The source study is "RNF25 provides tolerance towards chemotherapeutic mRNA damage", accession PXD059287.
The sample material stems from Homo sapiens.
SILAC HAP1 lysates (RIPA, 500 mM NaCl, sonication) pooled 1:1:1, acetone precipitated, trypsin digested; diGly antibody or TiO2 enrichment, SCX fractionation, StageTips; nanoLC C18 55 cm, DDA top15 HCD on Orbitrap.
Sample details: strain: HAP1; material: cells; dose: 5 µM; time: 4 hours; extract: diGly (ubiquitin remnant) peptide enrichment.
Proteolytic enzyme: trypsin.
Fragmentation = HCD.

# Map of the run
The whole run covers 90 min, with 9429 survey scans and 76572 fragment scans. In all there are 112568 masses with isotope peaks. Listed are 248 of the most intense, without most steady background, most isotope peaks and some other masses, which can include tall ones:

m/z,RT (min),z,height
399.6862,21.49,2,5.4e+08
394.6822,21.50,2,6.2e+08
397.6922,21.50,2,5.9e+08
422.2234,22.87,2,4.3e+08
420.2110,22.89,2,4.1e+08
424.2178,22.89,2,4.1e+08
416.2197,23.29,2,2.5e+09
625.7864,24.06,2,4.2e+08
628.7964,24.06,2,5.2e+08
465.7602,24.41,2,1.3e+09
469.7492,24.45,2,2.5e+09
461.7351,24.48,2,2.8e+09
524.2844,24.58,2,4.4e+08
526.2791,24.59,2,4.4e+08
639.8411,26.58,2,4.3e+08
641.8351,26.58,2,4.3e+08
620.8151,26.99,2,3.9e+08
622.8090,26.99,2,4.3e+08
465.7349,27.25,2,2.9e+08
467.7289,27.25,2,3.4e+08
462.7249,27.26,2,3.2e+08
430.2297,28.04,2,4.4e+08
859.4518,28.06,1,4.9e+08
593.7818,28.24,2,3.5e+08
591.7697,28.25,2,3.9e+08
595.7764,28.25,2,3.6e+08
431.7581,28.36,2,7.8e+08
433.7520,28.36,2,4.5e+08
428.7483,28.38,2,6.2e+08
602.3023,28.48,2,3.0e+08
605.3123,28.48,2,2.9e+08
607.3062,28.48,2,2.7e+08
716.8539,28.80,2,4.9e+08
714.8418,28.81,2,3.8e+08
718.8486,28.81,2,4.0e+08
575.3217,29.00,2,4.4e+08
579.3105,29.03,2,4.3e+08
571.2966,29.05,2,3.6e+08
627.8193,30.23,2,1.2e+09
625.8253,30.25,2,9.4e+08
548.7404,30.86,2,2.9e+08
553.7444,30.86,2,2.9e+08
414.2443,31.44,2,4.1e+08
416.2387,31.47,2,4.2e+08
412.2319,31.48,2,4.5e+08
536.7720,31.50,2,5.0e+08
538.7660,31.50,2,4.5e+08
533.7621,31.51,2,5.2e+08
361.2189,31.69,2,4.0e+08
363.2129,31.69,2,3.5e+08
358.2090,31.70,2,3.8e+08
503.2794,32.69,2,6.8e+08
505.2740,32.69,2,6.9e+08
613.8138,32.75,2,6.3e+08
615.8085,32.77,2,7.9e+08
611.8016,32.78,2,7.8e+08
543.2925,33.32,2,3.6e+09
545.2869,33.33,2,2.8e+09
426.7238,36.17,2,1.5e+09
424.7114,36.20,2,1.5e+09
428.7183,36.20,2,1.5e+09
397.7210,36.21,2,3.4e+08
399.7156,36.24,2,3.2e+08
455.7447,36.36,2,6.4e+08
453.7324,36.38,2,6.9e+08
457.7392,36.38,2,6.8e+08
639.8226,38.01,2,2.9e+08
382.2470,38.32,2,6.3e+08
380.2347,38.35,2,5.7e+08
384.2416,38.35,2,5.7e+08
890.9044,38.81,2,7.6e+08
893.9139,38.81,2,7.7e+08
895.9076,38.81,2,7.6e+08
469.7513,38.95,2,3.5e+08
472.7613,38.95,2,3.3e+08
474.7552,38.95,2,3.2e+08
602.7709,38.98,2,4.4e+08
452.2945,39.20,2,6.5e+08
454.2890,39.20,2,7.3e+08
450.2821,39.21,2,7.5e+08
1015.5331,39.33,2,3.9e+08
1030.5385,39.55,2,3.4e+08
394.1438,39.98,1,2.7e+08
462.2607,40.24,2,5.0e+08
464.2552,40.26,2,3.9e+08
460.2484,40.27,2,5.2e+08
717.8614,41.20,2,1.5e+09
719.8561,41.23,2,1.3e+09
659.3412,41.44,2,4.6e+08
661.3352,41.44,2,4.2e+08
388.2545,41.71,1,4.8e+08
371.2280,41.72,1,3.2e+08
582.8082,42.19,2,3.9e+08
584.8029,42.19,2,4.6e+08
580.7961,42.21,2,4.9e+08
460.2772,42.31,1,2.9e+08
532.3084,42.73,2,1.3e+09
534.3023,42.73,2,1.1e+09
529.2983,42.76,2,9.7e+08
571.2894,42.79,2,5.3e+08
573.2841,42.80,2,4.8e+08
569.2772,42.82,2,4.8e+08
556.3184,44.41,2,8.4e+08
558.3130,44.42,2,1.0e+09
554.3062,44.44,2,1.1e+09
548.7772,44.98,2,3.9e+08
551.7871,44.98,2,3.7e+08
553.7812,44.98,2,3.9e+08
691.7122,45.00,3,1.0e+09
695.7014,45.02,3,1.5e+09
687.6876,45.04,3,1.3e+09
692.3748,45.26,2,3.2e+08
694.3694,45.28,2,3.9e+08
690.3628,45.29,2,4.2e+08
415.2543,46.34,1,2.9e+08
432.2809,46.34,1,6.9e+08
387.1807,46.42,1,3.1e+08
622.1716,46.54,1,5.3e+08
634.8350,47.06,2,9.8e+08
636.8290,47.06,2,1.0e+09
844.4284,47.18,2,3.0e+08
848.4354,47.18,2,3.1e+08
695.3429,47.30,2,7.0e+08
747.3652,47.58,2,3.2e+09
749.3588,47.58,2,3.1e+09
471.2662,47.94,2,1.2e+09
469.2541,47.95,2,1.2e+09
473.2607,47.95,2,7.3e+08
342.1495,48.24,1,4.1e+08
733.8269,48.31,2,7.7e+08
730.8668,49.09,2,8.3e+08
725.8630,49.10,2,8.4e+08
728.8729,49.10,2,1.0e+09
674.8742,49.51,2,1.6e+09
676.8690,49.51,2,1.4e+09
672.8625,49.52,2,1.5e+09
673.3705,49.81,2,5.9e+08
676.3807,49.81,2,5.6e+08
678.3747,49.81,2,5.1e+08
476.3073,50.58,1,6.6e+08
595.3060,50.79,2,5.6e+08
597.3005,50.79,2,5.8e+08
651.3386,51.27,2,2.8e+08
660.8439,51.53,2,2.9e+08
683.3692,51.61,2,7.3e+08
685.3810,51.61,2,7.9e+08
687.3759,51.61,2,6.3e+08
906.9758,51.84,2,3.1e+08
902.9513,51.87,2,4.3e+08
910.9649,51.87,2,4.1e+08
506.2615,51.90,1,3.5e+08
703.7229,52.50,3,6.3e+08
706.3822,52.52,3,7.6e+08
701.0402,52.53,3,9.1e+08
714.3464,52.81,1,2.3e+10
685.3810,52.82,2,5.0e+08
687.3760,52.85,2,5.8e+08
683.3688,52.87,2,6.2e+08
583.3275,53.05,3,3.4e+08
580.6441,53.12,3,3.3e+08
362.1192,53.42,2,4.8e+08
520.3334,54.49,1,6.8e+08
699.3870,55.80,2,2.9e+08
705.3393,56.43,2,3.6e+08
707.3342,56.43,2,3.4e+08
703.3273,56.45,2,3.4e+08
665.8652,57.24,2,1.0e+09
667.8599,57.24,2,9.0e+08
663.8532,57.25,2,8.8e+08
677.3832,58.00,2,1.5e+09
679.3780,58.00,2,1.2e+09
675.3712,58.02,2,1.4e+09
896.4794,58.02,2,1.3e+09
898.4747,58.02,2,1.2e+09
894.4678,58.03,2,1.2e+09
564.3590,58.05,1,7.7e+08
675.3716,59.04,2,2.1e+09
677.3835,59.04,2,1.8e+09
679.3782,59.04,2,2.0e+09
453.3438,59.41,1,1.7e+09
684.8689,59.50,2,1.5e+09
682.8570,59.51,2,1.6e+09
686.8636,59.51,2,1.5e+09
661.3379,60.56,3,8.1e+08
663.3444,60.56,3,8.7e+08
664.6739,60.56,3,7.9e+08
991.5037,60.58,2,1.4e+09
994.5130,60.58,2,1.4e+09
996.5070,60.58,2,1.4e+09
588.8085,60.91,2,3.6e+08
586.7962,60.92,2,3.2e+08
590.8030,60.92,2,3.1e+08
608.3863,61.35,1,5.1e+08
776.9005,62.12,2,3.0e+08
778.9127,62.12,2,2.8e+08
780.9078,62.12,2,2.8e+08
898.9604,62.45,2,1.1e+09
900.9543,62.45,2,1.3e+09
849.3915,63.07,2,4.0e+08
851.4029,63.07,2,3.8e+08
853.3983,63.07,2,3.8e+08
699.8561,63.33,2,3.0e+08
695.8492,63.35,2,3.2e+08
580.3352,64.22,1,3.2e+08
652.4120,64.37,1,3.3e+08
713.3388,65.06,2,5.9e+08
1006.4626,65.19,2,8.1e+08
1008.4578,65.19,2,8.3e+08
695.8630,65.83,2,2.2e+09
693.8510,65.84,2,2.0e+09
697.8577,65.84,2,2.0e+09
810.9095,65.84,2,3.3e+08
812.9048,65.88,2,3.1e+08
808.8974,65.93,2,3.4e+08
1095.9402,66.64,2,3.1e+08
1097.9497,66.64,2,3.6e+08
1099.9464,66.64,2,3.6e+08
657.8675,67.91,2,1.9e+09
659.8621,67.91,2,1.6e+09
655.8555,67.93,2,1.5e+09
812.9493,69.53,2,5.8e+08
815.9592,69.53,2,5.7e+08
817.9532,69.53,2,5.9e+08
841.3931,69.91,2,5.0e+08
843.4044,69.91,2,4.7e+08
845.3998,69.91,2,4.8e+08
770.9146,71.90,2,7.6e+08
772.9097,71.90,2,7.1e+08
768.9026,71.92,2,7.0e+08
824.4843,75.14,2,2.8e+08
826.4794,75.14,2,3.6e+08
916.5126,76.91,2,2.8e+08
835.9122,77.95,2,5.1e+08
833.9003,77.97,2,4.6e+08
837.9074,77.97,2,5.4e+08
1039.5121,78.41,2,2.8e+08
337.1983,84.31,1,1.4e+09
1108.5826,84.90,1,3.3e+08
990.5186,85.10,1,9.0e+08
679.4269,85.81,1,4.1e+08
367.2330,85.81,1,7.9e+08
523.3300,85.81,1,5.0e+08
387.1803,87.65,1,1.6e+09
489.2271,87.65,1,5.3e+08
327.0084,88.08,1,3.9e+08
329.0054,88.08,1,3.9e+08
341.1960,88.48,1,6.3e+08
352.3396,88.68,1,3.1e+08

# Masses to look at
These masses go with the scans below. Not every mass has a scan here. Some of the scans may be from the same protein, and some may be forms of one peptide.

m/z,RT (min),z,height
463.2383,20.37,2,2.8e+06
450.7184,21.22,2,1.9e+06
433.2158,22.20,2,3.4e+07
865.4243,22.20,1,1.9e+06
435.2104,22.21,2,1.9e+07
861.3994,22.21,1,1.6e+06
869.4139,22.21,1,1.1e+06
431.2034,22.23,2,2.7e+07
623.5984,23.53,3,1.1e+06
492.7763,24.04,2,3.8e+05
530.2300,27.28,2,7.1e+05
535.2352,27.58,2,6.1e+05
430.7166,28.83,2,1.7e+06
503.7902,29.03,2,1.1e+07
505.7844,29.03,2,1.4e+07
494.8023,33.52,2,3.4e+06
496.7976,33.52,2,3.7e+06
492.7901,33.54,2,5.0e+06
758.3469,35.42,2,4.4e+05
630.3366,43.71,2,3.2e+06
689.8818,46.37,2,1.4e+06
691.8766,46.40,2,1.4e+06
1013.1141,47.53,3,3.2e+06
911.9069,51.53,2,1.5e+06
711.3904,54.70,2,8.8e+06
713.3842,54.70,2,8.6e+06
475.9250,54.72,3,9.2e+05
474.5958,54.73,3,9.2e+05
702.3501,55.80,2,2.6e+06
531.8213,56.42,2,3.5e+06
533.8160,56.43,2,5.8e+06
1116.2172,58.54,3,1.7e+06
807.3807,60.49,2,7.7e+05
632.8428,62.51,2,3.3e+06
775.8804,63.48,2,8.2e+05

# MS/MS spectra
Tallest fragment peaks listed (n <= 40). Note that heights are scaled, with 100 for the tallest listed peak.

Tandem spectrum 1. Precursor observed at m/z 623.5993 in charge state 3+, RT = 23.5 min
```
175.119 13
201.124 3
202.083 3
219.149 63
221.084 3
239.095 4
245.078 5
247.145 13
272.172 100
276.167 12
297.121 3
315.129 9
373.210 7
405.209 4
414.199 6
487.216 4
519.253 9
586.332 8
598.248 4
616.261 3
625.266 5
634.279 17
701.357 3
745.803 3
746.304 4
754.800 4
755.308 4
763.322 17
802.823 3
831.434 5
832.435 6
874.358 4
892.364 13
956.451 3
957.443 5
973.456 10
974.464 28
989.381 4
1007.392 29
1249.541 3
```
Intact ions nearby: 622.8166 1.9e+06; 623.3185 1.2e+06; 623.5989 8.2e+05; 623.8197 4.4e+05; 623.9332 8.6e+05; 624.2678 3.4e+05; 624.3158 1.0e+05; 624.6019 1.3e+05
Peptide call: FVEDEK(gg)DEEDNETR
Assignment confidence: 99%
Alternative assignments: none
What each peak is: 175.119 y1+, 276.167 y2+, 405.209 y3+, 519.253 y4+, 634.279 y5+, 763.322 y6+, 892.364 y7+, 1007.392 y8+, 1249.541 y9+, 625.266 y9++, 247.145 b2+, 874.358 y7-H2O+, 989.381 y8-H2O+, 802.823 y12-H2O++, 219.149 a2+, 245.078 int ED, 487.216 int DEK(gg), 616.261 int EDEK(gg)

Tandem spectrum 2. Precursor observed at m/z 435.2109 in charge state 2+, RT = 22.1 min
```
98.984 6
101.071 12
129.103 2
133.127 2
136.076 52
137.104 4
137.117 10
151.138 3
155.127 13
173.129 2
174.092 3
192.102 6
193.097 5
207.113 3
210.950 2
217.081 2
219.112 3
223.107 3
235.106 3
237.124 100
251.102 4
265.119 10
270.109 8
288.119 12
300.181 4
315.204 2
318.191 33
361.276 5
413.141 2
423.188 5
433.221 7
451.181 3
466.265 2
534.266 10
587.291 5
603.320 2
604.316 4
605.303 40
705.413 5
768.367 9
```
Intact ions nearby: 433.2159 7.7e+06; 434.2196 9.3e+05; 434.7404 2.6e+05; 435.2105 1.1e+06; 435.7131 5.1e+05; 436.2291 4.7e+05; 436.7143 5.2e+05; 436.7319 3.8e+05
Peptide call: TYATDYK(+8)
Assignment confidence: 99%
Alternative assignments: none
What each peak is: 155.127 y1+, 318.191 y2+, 433.221 y3+, 534.266 y4+, 605.303 y5+, 768.367 y6+, 265.119 b2+, 137.117 y1-H2O+, 300.181 y2-H2O+, 587.291 y5-H2O+, 237.124 a2+, 207.113 int YA-CO, 217.081 int TD, 235.106 int YA, 270.109 int ATD-H2O, 288.119 int ATD, 451.181 int YATD, 136.076 imm(Y)

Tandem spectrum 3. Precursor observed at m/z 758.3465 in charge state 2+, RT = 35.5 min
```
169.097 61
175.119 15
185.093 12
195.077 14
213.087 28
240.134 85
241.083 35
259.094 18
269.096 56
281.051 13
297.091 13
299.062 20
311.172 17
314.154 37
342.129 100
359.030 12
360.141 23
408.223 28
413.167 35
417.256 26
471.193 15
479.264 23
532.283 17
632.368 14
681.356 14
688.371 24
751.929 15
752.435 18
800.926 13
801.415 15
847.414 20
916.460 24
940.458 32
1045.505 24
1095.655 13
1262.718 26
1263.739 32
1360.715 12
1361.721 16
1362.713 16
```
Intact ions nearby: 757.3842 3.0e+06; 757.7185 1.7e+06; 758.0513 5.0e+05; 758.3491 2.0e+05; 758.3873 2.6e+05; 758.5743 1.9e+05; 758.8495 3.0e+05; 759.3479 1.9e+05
Peptide call: C[+125.0477]IEENNGVDK[+114.0429]R
Assignment confidence: 60%
Alternative assignments: C[+125.0477]LEENNGVDK[+114.0429]R - 25%
What each peak is (top candidate): 175.119 y1+, 417.256 y2+, 532.283 y3+, 688.371 y5+, 916.460 y7+, 1045.505 y8+, 471.193 b3+, 314.154 a2+

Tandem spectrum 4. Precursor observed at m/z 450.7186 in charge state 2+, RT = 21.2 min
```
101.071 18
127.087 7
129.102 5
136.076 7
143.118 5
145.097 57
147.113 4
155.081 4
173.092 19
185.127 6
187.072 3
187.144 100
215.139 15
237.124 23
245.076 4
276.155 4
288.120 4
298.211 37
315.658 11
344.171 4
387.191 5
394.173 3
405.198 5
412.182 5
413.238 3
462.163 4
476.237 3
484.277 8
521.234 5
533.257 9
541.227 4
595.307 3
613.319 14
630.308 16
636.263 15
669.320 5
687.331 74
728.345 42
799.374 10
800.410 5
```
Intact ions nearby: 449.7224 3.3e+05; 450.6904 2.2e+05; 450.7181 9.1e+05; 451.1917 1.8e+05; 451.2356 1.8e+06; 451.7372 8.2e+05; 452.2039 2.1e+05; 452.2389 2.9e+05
Peptide call: TADEADLR(+10)
Assignment confidence: 99%
Alternative assignments: none
What each peak is: 185.127 y1+, 298.211 y2+, 413.238 y3+, 484.277 y4+, 613.319 y5+, 728.345 y6+, 173.092 b2+, 288.120 b3+, 595.307 y5-H2O+, 155.081 b2-H2O+, 145.097 a2+

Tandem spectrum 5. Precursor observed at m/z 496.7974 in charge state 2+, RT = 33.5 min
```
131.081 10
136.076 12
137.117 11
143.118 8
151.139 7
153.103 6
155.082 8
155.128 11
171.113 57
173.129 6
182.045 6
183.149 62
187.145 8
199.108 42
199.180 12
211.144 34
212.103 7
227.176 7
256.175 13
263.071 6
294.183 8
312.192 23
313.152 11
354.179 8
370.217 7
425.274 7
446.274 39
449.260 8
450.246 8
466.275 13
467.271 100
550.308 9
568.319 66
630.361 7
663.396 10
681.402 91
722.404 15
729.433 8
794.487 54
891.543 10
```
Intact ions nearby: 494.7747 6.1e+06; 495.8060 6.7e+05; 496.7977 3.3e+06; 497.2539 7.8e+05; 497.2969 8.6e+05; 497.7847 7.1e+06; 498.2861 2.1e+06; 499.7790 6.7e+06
Peptide call: TPIITPNTK(+8)
Assignment confidence: 99%
Alternative assignments: none
What each peak is: 155.128 y1+, 256.175 y2+, 370.217 y3+, 467.271 y4+, 568.319 y5+, 681.402 y6+, 794.487 y7+, 891.543 y8+, 446.274 y8++, 199.108 b2+, 312.192 b3+, 425.274 b4+, 137.117 y1-H2O+, 449.260 y4-H2O+, 450.246 y4-NH3+, 550.308 y5-H2O+, 663.396 y6-H2O+, 294.183 b3-H2O+, 171.113 a2+, 183.149 int PI-CO, 199.180 int II-CO, 211.144 int PI, 212.103 int PN, 227.176 int II, 313.152 int TPN

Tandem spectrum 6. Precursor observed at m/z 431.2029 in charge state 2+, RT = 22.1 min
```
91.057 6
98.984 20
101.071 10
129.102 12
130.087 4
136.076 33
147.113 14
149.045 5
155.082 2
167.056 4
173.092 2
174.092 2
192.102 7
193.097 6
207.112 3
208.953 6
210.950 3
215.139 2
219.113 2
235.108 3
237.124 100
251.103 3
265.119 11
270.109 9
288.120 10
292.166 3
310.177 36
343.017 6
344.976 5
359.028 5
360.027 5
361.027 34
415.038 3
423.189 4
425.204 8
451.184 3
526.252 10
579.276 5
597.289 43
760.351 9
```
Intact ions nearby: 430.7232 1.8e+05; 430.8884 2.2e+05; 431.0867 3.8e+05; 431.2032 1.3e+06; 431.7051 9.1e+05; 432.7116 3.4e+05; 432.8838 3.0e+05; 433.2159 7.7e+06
Compared with scan 2, the neutral mass is about 8.02 Da lighter. The peaks in common include scan 2's b2+. Shifted by that mass: scan 2's y1+ to 147.113, y2+ to 310.177, y3+ to 425.204, y4+ to 526.252, y5+ to 597.289.
Peptide call: TYATDYK
Assignment confidence: 99%
Alternative assignments: none
What each peak is: 147.113 y1+, 310.177 y2+, 425.204 y3+, 526.252 y4+, 597.289 y5+, 760.351 y6+, 265.119 b2+, 129.102 y1-H2O+, 130.087 y1-NH3+, 292.166 y2-H2O+, 579.276 y5-H2O+, 237.124 a2+, 155.082 int AT-H2O, 173.092 int AT, 207.112 int YA-CO, 235.108 int YA, 270.109 int ATD-H2O, 288.120 int ATD, 451.184 int YATD, 136.076 imm(Y)

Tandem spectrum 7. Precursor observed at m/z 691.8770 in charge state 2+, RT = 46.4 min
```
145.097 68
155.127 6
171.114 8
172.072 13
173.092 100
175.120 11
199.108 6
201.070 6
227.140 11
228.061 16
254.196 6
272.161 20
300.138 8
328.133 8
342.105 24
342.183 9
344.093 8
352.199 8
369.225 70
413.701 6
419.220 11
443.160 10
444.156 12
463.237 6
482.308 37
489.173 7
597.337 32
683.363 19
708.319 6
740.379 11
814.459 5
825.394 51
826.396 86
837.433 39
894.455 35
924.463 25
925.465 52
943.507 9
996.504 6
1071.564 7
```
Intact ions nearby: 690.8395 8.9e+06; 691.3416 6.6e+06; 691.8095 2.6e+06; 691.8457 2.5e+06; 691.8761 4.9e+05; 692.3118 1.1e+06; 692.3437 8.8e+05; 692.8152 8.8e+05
Peptide call: TPLQESATMAVVK(+8)
Assignment confidence: 75%
Alternative assignments: none
What each peak is: 155.127 y1+, 254.196 y2+, 814.459 y8+, 943.507 y9+, 1071.564 y10+, 199.108 b2+, 171.114 a2+, 683.363 parent-NH3++

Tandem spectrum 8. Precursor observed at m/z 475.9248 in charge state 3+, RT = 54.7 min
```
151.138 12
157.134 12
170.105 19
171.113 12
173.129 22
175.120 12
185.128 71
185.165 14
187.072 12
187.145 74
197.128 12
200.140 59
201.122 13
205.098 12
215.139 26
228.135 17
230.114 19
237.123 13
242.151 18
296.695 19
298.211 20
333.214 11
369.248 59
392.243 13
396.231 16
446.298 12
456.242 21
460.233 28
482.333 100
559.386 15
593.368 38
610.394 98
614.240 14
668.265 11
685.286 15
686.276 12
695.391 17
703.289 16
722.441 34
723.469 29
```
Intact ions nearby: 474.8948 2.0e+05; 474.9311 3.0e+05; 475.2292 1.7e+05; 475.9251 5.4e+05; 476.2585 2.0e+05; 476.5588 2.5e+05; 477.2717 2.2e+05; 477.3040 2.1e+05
Peptide call: TQDGETALQLAIR(+10)
Assignment confidence: 99%
Alternative assignments: none
What each peak is: 185.128 y1+, 298.211 y2+, 369.248 y3+, 482.333 y4+, 610.394 y5+, 723.469 y6+, 230.114 b2+, 703.289 b7+, 593.368 y5-NH3+, 614.240 b6-H2O+, 685.286 b7-H2O+, 187.072 int GE, 242.151 int LQ

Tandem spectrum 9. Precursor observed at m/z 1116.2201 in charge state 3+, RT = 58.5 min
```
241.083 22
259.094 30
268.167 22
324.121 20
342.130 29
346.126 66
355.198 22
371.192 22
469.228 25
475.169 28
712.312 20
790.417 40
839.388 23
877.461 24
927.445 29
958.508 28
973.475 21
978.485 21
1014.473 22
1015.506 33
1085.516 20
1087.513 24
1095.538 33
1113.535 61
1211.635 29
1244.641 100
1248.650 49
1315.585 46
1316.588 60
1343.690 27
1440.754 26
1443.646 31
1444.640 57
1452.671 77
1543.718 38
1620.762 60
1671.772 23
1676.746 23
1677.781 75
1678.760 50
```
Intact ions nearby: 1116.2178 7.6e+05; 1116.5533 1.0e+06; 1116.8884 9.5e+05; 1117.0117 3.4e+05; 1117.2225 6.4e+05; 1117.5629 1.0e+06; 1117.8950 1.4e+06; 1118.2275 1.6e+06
Peptide call: SEEETSPLVTHQNPAGPVASAPELESK(gg)ESVL
Assignment confidence: 60%
Alternative assignments: none
What each peak is: 1244.641 y10+, 346.126 b3+, 475.169 b4+, 1452.671 b13+, 1620.762 b15+, 1677.781 b16+, 839.388 b16++, 268.167 int PVA, 355.198 int PVAS, 469.228 int PELE

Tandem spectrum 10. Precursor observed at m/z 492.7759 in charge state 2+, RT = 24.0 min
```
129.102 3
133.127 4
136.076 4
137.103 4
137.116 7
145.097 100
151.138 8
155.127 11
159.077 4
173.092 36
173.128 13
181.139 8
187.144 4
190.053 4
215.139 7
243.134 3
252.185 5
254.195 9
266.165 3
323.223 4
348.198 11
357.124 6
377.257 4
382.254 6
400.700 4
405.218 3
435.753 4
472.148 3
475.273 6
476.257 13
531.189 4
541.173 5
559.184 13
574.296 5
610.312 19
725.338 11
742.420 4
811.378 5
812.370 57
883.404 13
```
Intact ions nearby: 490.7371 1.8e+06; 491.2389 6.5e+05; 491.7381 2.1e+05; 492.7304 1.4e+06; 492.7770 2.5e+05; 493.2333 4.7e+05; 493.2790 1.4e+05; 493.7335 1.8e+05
Peptide call: LEATAASSVK(+8)
Assignment confidence: 30%
Alternative assignments: none
What each peak is: 155.127 y1+, 254.195 y2+, 742.420 y8+, 243.134 b2+, 137.116 y1-H2O+, 323.223 y3-H2O+, 215.139 a2+

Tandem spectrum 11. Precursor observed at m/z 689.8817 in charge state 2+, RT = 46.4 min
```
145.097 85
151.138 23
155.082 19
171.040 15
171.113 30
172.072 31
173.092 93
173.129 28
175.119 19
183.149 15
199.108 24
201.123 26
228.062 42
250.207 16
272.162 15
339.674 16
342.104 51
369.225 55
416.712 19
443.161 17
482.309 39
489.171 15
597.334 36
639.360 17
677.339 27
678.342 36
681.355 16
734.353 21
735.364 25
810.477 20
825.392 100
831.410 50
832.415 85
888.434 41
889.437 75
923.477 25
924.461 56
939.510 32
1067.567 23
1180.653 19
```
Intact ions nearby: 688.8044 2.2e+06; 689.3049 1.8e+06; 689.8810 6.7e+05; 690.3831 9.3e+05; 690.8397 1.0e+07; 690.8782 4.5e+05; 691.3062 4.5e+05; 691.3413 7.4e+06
Peptide call: TPLQESATMAVVK(+4)
Assignment confidence: 99%
Alternative assignments: none
What each peak is: 151.138 y1+, 250.207 y2+, 810.477 y8+, 939.510 y9+, 1067.567 y10+, 1180.653 y11+, 639.360 y12++, 199.108 b2+, 171.113 a2+

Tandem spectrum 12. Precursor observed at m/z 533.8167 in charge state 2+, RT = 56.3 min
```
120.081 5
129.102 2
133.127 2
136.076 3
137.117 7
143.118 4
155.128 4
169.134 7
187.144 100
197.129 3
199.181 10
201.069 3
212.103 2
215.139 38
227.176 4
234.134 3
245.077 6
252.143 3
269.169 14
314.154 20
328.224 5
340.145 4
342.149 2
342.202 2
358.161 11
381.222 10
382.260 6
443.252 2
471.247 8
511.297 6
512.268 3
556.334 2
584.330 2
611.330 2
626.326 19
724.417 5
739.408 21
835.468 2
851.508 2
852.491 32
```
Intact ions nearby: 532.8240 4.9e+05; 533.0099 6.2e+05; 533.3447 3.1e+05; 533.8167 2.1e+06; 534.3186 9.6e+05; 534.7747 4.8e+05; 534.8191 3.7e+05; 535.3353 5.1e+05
Peptide call: TLLIDELNK(+8)
Assignment confidence: 99%
Alternative assignments: none
What each peak is: 155.128 y1+, 269.169 y2+, 511.297 y4+, 626.326 y5+, 739.408 y6+, 852.491 y7+, 215.139 b2+, 328.224 b3+, 556.334 b5+, 137.117 y1-H2O+, 252.143 y2-NH3+, 835.468 y7-NH3+, 197.129 b2-H2O+, 187.144 a2+, 199.181 int LL-CO, 227.176 int LL, 245.077 int DE, 342.202 int LID, 358.161 int IDE, 471.247 int LIDE

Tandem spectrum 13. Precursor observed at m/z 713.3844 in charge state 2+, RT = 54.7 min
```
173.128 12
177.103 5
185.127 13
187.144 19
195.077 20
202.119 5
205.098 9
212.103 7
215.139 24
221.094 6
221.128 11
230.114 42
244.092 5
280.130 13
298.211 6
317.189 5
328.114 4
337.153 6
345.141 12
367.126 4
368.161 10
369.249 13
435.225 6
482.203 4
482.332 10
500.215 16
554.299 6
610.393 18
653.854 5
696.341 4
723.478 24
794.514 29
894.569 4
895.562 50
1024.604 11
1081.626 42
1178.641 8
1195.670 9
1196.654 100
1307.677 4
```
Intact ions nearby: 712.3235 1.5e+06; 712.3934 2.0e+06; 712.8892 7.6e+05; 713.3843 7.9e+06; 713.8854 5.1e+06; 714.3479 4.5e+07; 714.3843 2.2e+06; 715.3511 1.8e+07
Same neutral mass as scan 8, in a different charge state and at about the same time. Shared peaks include scan 8's b2+, y1+, y2+, y3+, y4+, y5+ and y6+.
Peptide call: TQDGETALQLAIR(+10)
Assignment confidence: 99%
Alternative assignments: none
What each peak is: 185.127 y1+, 298.211 y2+, 369.249 y3+, 482.332 y4+, 610.393 y5+, 723.478 y6+, 794.514 y7+, 895.562 y8+, 1024.604 y9+, 1081.626 y10+, 1196.654 y11+, 230.114 b2+, 345.141 b3+, 1178.641 y11-H2O+, 1307.677 y12-NH3+, 653.854 y12-H2O++, 212.103 b2-H2O+, 328.114 b3-NH3+, 202.119 a2+, 244.092 int QD

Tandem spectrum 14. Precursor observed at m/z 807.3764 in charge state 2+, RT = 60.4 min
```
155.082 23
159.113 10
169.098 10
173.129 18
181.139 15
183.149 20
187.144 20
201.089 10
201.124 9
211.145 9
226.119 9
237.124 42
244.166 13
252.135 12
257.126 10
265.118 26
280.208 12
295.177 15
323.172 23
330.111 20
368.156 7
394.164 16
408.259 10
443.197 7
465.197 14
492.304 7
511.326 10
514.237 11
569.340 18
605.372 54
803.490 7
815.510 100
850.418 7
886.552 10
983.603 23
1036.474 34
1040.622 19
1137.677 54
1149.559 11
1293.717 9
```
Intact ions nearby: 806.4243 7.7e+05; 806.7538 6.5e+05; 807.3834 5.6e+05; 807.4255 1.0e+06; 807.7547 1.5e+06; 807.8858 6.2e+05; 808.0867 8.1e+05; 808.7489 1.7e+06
Peptide call: TYEAIGEMFAEQPK
Assignment confidence: 90%
Alternative assignments: none
What each peak is: 244.166 y2+, 850.418 y7+, 1036.474 y9+, 1149.559 y10+, 265.118 b2+, 394.164 b3+, 465.197 b4+, 237.124 a2+

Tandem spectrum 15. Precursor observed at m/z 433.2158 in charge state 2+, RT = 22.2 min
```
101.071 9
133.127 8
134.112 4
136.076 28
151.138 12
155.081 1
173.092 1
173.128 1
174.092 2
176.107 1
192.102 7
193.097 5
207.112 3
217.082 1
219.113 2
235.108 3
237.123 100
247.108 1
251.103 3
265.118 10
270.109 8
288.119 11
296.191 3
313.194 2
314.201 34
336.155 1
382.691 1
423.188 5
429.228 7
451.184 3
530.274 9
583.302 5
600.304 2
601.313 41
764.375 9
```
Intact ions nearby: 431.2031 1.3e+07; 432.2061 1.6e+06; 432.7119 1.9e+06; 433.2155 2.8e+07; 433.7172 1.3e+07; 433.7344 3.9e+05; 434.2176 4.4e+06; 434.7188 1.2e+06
Against scan 6, the neutral mass is about 4.03 Da heavier. Shared peaks include scan 6's b2+. Moved by the same mass: scan 6's y1+ to 151.138, y2+ to 314.201, y3+ to 429.228, y4+ to 530.274, y5+ to 601.313.
Peptide call: TYATDYK(+4)
Assignment confidence: 99%
Alternative assignments: none
What each peak is: 151.138 y1+, 314.201 y2+, 429.228 y3+, 530.274 y4+, 601.313 y5+, 764.375 y6+, 382.691 y6++, 265.118 b2+, 336.155 b3+, 133.127 y1-H2O+, 134.112 y1-NH3+, 296.191 y2-H2O+, 583.302 y5-H2O+, 247.108 b2-H2O+, 237.123 a2+, 155.081 int AT-H2O, 173.092 int AT, 207.112 int YA-CO, 217.082 int TD, 235.108 int YA, 270.109 int ATD-H2O, 288.119 int ATD, 451.184 int YATD, 136.076 imm(Y)

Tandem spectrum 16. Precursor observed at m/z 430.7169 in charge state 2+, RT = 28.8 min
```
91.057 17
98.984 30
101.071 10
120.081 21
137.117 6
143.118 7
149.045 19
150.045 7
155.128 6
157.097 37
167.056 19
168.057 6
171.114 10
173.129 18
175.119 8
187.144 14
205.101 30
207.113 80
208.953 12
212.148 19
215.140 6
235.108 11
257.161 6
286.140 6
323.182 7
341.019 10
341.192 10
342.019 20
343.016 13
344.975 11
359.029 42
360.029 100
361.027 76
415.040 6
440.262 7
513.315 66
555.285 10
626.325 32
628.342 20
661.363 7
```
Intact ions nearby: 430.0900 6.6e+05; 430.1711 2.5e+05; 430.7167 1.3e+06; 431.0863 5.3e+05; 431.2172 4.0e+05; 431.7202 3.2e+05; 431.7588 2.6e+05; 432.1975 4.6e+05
Peptide call: SFADVEGK(+8)
Assignment confidence: 99%
Alternative assignments: none
What each peak is: 155.128 y1+, 212.148 y2+, 341.192 y3+, 440.262 y4+, 555.285 y5+, 626.325 y6+, 235.108 b2+, 137.117 y1-H2O+, 323.182 y3-H2O+, 207.113 a2+, 286.140 int ADV, 120.081 imm(F)

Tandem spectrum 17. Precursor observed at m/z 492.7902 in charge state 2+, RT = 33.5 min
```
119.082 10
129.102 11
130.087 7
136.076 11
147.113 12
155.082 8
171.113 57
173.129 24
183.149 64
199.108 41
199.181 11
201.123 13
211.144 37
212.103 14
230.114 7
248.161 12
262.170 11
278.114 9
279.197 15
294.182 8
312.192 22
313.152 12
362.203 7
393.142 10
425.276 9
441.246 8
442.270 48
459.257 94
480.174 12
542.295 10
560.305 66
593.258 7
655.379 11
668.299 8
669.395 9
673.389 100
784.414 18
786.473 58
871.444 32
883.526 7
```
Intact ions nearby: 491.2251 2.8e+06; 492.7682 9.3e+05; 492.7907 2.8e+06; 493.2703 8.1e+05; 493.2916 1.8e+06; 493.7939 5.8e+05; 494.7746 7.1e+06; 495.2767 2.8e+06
Relative to scan 5, the neutral mass is about 8.01 Da lighter. Recurring here: that scan's b2+, b3+ and b4+. Shifted by that mass: that scan's y1+ to 147.113, y2+ to 248.161, y3+ to 362.203, y4+ to 459.257, y5+ to 560.305.
Peptide call: TPIITPNTK
Assignment confidence: 99%
Alternative assignments: none
What each peak is: 147.113 y1+, 248.161 y2+, 362.203 y3+, 459.257 y4+, 560.305 y5+, 673.389 y6+, 786.473 y7+, 883.526 y8+, 442.270 y8++, 199.108 b2+, 312.192 b3+, 425.276 b4+, 129.102 y1-H2O+, 130.087 y1-NH3+, 441.246 y4-H2O+, 542.295 y5-H2O+, 655.379 y6-H2O+, 294.182 b3-H2O+, 171.113 a2+, 183.149 int PI-CO, 211.144 int PI, 212.103 int PN, 313.152 int TPN

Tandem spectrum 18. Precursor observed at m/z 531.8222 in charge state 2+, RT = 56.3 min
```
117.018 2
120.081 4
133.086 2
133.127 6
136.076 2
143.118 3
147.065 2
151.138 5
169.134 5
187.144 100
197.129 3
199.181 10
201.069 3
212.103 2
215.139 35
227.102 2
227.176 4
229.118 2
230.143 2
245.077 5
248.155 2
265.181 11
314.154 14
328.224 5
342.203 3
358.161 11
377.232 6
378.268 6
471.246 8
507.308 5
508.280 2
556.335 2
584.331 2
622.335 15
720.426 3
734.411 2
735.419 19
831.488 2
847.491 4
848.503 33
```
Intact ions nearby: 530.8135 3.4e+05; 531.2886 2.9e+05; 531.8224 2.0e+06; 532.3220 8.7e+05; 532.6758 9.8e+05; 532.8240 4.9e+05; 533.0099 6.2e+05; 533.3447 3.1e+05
Compared with scan 12, the neutral mass is about 3.99 Da lighter. Shared peaks include scan 12's b2+, b3+ and b5+. Moved by the same mass: that scan's y1+ to 151.138, y2+ to 265.181, y4+ to 507.308, y5+ to 622.335, y6+ to 735.419.
Peptide call: TLLIDELNK(+4)
Assignment confidence: 99%
Alternative assignments: none
What each peak is: 151.138 y1+, 265.181 y2+, 378.268 y3+, 507.308 y4+, 622.335 y5+, 735.419 y6+, 848.503 y7+, 215.139 b2+, 328.224 b3+, 556.335 b5+, 133.127 y1-H2O+, 248.155 y2-NH3+, 197.129 b2-H2O+, 187.144 a2+, 199.181 int LL-CO, 227.176 int LL, 229.118 int ID, 245.077 int DE, 342.203 int LID, 358.161 int IDE, 471.246 int LIDE

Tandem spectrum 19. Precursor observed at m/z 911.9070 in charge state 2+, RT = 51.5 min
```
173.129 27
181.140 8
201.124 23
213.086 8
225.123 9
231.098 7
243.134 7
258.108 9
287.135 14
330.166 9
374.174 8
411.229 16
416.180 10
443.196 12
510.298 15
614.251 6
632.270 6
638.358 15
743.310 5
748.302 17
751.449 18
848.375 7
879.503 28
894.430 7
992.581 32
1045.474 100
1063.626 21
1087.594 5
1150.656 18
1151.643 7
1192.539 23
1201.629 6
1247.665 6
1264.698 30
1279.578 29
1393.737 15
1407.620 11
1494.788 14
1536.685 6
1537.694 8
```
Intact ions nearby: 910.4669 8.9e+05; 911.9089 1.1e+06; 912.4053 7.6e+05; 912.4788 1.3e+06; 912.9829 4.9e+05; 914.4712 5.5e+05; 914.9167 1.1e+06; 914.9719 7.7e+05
Peptide call: TGQEQSFPSLGSC[+125.0477]NSR
Assignment confidence: 90%
Alternative assignments: none
What each peak is: 748.302 y6+, 1045.474 y9+, 1192.539 y10+, 1279.578 y11+, 1407.620 y12+, 1536.685 y13+, 287.135 b3+, 416.180 b4+, 614.251 b6-NH3+, 1537.694 y13+ iso1

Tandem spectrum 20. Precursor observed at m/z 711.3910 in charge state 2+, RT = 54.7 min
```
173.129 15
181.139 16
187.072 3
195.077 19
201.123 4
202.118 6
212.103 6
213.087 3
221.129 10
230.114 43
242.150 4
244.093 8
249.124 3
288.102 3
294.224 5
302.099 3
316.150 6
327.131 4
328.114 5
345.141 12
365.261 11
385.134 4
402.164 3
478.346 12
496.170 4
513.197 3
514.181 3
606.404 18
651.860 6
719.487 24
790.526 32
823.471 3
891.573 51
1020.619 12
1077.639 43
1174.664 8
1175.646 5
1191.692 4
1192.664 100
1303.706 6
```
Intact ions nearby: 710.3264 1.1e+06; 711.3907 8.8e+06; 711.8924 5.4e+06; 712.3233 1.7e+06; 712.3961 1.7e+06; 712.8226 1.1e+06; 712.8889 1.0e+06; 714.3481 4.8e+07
Compared with scan 8, the neutral mass is about 3.99 Da lighter. The peaks in common include scan 8's b2+. Moved by the same mass: scan 8's y1+ to 181.139, y2+ to 294.224, y3+ to 365.261, y4+ to 478.346, y5+ to 606.404.
Peptide call: TQDGETALQLAIR(+6)
Assignment confidence: 99%
Alternative assignments: none
What each peak is: 181.139 y1+, 294.224 y2+, 365.261 y3+, 478.346 y4+, 606.404 y5+, 719.487 y6+, 790.526 y7+, 891.573 y8+, 1020.619 y9+, 1077.639 y10+, 1192.664 y11+, 230.114 b2+, 345.141 b3+, 402.164 b4+, 1174.664 y11-H2O+, 1175.646 y11-NH3+, 1303.706 y12-NH3+, 651.860 y12-H2O++, 212.103 b2-H2O+, 213.087 b2-NH3+, 327.131 b3-H2O+, 328.114 b3-NH3+, 385.134 b4-NH3+, 513.197 b5-H2O+, 514.181 b5-NH3+, 202.118 a2+, 187.072 int GE, 242.150 int LQ, 244.093 int QD, 302.099 int DGE

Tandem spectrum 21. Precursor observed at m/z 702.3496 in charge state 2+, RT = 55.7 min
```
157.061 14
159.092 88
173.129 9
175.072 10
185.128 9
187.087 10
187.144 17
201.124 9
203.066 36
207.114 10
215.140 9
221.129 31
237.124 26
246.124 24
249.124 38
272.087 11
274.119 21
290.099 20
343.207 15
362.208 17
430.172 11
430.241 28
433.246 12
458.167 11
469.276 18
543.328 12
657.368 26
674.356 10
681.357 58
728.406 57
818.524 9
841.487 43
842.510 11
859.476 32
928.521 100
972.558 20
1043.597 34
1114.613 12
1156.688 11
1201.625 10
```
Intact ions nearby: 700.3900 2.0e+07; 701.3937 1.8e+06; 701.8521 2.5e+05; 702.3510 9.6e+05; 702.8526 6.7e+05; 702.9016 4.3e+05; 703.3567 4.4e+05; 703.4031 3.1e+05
Peptide call: SDSWSLANLSSTK(+8)
Assignment confidence: 99%
Alternative assignments: none
What each peak is: 343.207 y3+, 430.241 y4+, 543.328 y5+, 657.368 y6+, 728.406 y7+, 841.487 y8+, 928.521 y9+, 1114.613 y10+, 1201.625 y11+, 203.066 b2+, 290.099 b3+, 272.087 b3-H2O+, 458.167 b4-H2O+, 175.072 a2+, 173.129 int SL-CO, 185.128 int LA, 201.124 int SL, 246.124 int SW-CO, 274.119 int SW, 159.092 imm(W)

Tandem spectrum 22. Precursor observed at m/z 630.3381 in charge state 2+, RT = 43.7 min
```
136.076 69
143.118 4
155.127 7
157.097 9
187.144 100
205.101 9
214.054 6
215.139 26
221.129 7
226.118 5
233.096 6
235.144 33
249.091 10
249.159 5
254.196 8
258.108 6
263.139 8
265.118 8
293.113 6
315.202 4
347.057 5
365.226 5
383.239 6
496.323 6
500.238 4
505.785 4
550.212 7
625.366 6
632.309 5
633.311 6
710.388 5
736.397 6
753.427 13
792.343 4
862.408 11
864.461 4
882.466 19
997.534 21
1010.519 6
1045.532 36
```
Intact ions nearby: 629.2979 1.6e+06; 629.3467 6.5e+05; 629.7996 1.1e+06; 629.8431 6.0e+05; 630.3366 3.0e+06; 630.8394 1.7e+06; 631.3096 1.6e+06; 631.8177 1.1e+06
Peptide call: no peptide assigned

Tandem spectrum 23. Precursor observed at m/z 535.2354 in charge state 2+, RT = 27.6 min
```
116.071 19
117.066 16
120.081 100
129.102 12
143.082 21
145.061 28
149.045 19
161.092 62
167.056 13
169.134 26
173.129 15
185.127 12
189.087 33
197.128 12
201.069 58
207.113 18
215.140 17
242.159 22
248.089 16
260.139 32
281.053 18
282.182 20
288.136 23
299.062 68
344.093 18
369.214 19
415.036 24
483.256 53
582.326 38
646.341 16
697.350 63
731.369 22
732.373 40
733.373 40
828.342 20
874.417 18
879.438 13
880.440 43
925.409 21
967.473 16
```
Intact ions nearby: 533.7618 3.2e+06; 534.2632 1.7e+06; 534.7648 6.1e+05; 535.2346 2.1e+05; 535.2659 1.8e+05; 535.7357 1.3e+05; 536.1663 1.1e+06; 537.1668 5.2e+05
Peptide call: SGC[+125.0477]DVNSPR[+10.0083]
Assignment confidence: 90%
Alternative assignments: none
What each peak is: 185.127 y1+, 282.182 y2+, 369.214 y3+, 483.256 y4+, 582.326 y5+, 697.350 y6+, 925.409 y7+, 145.061 b2+, 117.066 a2+

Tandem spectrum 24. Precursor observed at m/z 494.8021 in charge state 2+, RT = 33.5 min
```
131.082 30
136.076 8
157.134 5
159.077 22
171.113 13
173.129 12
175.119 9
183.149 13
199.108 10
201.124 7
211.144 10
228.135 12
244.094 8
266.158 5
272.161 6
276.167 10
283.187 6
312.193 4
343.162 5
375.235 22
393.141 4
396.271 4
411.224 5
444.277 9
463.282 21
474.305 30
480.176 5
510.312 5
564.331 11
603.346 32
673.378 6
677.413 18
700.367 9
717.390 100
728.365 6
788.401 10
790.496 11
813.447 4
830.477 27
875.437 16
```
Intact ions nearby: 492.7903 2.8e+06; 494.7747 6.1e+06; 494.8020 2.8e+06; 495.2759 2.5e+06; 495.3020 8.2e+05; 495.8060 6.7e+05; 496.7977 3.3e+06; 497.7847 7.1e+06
Relative to scan 17, the neutral mass is about 4.02 Da heavier. Shared peaks include that scan's b2+ and b3+. Moved by the same mass, divided by the ion's charge: that scan's y4+ to 463.282, y5+ to 564.331, y6+ to 677.413, y7+ to 790.496, y8++ to 444.277.
Peptide call: TPIITPNTK(+4)
Assignment confidence: 99%
Alternative assignments: none
What each peak is: 463.282 y4+, 564.331 y5+, 677.413 y6+, 790.496 y7+, 444.277 y8++, 199.108 b2+, 312.193 b3+, 171.113 a2+

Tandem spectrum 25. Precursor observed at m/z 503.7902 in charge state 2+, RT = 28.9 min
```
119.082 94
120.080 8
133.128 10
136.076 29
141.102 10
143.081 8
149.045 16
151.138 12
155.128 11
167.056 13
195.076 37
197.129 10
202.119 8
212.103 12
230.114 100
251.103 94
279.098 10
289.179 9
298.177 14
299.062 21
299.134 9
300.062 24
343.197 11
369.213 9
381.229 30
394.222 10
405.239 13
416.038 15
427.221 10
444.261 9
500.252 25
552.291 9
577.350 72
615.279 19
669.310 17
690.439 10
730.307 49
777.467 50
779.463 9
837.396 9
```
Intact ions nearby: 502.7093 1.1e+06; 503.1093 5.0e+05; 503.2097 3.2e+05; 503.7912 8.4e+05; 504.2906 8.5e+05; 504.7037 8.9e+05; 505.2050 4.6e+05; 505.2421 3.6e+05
Peptide call: TQSLPVTEK(+4)
Assignment confidence: 99%
Alternative assignments: none
What each peak is: 151.138 y1+, 381.229 y3+, 577.350 y5+, 289.179 y5++, 690.439 y6+, 777.467 y7+, 230.114 b2+, 133.128 y1-H2O+, 444.261 y8-H2O++, 212.103 b2-H2O+, 299.134 b3-H2O+, 202.119 a2+, 298.177 int SLP, 427.221 int PVTE

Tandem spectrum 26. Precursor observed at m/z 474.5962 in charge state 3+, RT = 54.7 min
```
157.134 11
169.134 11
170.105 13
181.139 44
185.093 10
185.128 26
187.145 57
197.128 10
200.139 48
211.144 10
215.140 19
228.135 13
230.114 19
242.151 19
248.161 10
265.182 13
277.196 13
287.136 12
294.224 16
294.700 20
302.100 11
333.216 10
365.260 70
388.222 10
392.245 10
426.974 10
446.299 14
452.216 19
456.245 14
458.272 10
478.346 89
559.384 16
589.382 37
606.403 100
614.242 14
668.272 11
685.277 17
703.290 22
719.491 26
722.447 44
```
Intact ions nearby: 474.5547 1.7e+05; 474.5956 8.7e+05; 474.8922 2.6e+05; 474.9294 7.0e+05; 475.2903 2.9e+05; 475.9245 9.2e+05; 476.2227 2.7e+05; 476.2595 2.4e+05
The same neutral mass as scan 20, in a different charge state and at about the same time. Shared peaks include that scan's b2+, y1+, y2+, y3+, y4+, y5+ and y6+.
Peptide call: TQDGETALQLAIR(+6)
Assignment confidence: 99%
Alternative assignments: none
What each peak is: 181.139 y1+, 294.224 y2+, 365.260 y3+, 478.346 y4+, 606.403 y5+, 719.491 y6+, 230.114 b2+, 703.290 b7+, 277.196 y2-NH3+, 589.382 y5-NH3+, 614.242 b6-H2O+, 685.277 b7-H2O+, 157.134 int AL-CO, 185.128 int AL, 242.151 int LQ, 302.100 int DGE

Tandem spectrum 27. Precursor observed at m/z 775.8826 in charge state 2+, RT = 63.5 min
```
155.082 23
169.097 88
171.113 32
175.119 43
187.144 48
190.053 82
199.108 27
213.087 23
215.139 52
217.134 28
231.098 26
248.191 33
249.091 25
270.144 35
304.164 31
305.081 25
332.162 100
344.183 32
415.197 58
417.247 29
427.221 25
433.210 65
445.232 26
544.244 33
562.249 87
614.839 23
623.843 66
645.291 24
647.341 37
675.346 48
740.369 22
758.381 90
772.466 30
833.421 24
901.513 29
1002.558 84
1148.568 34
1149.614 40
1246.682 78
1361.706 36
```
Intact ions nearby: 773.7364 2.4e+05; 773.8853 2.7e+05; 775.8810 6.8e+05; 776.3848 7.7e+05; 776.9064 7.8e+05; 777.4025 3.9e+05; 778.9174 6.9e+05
Peptide call: (ac)-M(ox)DPFTEK(gg)LLER
Assignment confidence: 99%
Alternative assignments: none
What each peak is: 175.119 y1+, 304.164 y2+, 417.247 y3+, 772.466 y5+, 901.513 y6+, 1002.558 y7+, 1246.682 y9+, 623.843 y9++, 1361.706 y10+, 190.053 b1+, 305.081 b2+, 614.839 y9-H2O++

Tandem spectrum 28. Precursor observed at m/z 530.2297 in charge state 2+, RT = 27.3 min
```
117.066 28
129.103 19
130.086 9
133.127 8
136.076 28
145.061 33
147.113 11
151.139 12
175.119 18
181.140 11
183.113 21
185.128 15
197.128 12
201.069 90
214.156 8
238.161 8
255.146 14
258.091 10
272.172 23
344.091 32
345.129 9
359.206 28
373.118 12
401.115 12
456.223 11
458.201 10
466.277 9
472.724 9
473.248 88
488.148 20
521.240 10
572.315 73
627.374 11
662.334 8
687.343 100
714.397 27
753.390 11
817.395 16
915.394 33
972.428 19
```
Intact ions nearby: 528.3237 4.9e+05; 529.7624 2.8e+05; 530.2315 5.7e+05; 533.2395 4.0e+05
Against scan 23, this peptide measures about 10.01 Da lighter. The peaks in common include that scan's b2+. Moved by the same mass: scan 23's y1+ to 175.119, y2+ to 272.172, y3+ to 359.206, y4+ to 473.248, y5+ to 572.315.
Peptide call: SGC[+125.0477]DVNSPR
Assignment confidence: 90%
Alternative assignments: none
What each peak is: 175.119 y1+, 272.172 y2+, 359.206 y3+, 473.248 y4+, 572.315 y5+, 687.343 y6+, 915.394 y7+, 458.201 y7++, 972.428 y8+, 145.061 b2+, 373.118 b3+, 488.148 b4+, 255.146 y2-NH3+, 456.223 y4-NH3+, 117.066 a2+, 344.091 int C[+125.0477]D, 401.115 int GC[+125.0477]D

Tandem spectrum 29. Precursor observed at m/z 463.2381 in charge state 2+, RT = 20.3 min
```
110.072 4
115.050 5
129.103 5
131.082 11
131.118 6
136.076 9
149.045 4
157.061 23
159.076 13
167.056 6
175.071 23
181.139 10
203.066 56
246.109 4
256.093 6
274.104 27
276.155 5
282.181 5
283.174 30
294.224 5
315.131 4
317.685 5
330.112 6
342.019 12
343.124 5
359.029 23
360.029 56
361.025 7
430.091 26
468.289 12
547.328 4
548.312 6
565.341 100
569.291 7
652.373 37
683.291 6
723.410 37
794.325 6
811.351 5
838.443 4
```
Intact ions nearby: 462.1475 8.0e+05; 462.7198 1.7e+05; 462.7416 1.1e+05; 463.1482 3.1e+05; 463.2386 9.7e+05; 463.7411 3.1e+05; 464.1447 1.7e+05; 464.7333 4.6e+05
Peptide call: SDASPSSIR(+6)
Assignment confidence: 99%
Alternative assignments: none
What each peak is: 181.139 y1+, 294.224 y2+, 468.289 y4+, 565.341 y5+, 283.174 y5++, 652.373 y6+, 723.410 y7+, 838.443 y8+, 203.066 b2+, 274.104 b3+, 547.328 y5-H2O+, 548.312 y5-NH3+, 317.685 y6-H2O++, 256.093 b3-H2O+, 343.124 b4-H2O+, 175.071 a2+, 246.109 a3+, 131.082 int AS-CO, 159.076 int AS

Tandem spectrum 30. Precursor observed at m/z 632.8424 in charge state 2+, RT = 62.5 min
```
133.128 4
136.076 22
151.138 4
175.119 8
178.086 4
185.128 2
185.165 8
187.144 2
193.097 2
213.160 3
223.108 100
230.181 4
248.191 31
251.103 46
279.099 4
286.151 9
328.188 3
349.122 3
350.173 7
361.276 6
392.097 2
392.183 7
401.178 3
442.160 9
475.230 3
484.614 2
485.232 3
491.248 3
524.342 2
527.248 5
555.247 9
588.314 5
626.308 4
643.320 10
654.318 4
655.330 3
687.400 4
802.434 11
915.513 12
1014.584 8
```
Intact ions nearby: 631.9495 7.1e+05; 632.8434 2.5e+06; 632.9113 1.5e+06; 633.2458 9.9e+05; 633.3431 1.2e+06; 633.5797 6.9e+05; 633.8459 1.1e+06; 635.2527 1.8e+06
Peptide call: SYVIDYYLPK(+4)
Assignment confidence: 99%
Alternative assignments: none
What each peak is: 151.138 y1+, 248.191 y2+, 361.276 y3+, 524.342 y4+, 687.400 y5+, 802.434 y6+, 915.513 y7+, 1014.584 y8+, 251.103 b2+, 350.173 b3+, 133.128 y1-H2O+, 230.181 y2-H2O+, 223.108 a2+, 185.165 int VI-CO, 213.160 int VI, 279.099 int DY, 328.188 int VID, 392.183 int IDY, 442.160 int DYY, 491.248 int YVID, 555.247 int IDYY, 136.076 imm(Y)

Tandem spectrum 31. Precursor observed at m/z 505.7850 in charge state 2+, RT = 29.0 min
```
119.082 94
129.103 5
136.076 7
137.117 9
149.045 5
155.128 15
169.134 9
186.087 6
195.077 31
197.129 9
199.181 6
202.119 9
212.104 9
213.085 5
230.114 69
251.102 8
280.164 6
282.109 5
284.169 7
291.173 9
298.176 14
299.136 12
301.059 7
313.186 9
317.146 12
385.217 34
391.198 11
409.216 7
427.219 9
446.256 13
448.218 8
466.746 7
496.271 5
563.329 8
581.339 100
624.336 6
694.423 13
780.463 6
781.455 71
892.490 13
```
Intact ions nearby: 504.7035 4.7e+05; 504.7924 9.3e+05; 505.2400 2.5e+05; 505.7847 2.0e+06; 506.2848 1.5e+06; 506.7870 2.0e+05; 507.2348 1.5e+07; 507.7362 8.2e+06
Compared with scan 25, the neutral mass is about 3.99 Da heavier. The peaks in common include that scan's b2+. Shifted by that mass, divided by the ion's charge: that scan's y1+ to 155.128, y3+ to 385.217, y5+ to 581.339, y5++ to 291.173, y6+ to 694.423.
Peptide call: TQSLPVTEK(+8)
Assignment confidence: 99%
Alternative assignments: none
What each peak is: 155.128 y1+, 284.169 y2+, 385.217 y3+, 581.339 y5+, 291.173 y5++, 694.423 y6+, 781.455 y7+, 230.114 b2+, 317.146 b3+, 137.117 y1-H2O+, 563.329 y5-H2O+, 892.490 y8-NH3+, 446.256 y8-H2O++, 212.104 b2-H2O+, 213.085 b2-NH3+, 299.136 b3-H2O+, 202.119 a2+, 169.134 int PV-CO, 197.129 int PV, 280.164 int SLP-H2O, 298.176 int SLP, 427.219 int PVTE

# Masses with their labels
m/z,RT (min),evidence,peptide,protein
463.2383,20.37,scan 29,SDASPSSIR(+6),MCM5
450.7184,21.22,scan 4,TADEADLR(+10),RECQL5
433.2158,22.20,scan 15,TYATDYK(+4),SLC1A4
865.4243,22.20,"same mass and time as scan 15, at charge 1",TYATDYK(+4),SLC1A4
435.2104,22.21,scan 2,TYATDYK(+8),SLC1A4
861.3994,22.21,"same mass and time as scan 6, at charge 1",TYATDYK,SLC1A4
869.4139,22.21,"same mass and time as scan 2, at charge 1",TYATDYK(+8),SLC1A4
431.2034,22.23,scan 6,TYATDYK,SLC1A4
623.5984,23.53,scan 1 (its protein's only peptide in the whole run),FVEDEK(gg)DEEDNETR,LRRC1 (rests on one peptide)
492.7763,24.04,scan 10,LEATAASSVK(+8) (only a guess),"ANLN, if the peptide is right"
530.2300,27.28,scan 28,SGC[+125.0477]DVNSPR,ANKFY1
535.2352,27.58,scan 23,SGC[+125.0477]DVNSPR[+10.0083],ANKFY1
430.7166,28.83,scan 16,SFADVEGK(+8),THADA
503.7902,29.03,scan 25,TQSLPVTEK(+4),ANLN
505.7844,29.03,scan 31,TQSLPVTEK(+8),ANLN
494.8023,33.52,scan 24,TPIITPNTK(+4),ANLN
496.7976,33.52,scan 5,TPIITPNTK(+8),ANLN
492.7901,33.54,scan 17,TPIITPNTK,ANLN
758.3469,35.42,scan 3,C[+125.0477]IEENNGVDK[+114.0429]R (I or L uncertain),SLC1A4 (or a close relative)
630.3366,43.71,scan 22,unassigned,-
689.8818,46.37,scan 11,TPLQESATMAVVK(+4),RECQL5
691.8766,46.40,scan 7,TPLQESATMAVVK(+8) (uncertain),"RECQL5, if the peptide is right"
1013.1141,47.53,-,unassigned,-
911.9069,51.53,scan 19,TGQEQSFPSLGSC[+125.0477]NSR,THADA
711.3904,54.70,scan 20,TQDGETALQLAIR(+6),ANKFY1
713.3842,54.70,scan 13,TQDGETALQLAIR(+10),ANKFY1
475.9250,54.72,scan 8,TQDGETALQLAIR(+10),ANKFY1
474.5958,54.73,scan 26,TQDGETALQLAIR(+6),ANKFY1
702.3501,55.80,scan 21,SDSWSLANLSSTK(+8),ANKFY1
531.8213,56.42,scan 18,TLLIDELNK(+4),ANLN
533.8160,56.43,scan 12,TLLIDELNK(+8),ANLN
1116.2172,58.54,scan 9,SEEETSPLVTHQNPAGPVASAPELESK(gg)ESVL (uncertain),"SLC1A4, if the peptide is right"
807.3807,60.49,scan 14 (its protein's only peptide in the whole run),TYEAIGEMFAEQPK,SNX33 (rests on one peptide)
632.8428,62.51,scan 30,SYVIDYYLPK(+4),THADA
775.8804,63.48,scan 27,(ac)-M(ox)DPFTEK(gg)LLER,ANLN

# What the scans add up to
- Scans 2, 3, 6 and 15: 2 peptides of Neutral amino acid transporter A (SLC1A4, P43007). These scans cover residues 190-196 and 355-365 of its 532 residues. 1 of the peptides could also come from a close relative. Scan 9 may belong here too.
- Scans 4 and 11: 2 peptides of ATP-dependent DNA helicase Q5 (RECQL5, O94762). These scans cover residues 31-43 and 570-577 of its 991 residues. Scan 7 may belong here too.
- Scans 5, 12, 17, 18, 24, 25, 27 and 31: 4 peptides of Anillin (ANLN, Q9NQW6). These scans cover residues 1-11, 397-405, 483-491 and 771-779 of its 1124 residues. Scan 10 may belong here too.
- Scans 8, 13, 20, 21, 23, 26 and 28: 3 peptides of Rabankyrin-5 (ANKFY1, Q9P2R3). These scans cover residues 90-102, 652-664 and 747-755 of its 1169 residues.
- Scans 16, 19 and 30: 3 peptides of tRNA (32-2'-O)-methyltransferase regulator THADA (THADA, Q6YHU6). These scans cover residues 26-33, 543-552 and 576-591 of its 1953 residues.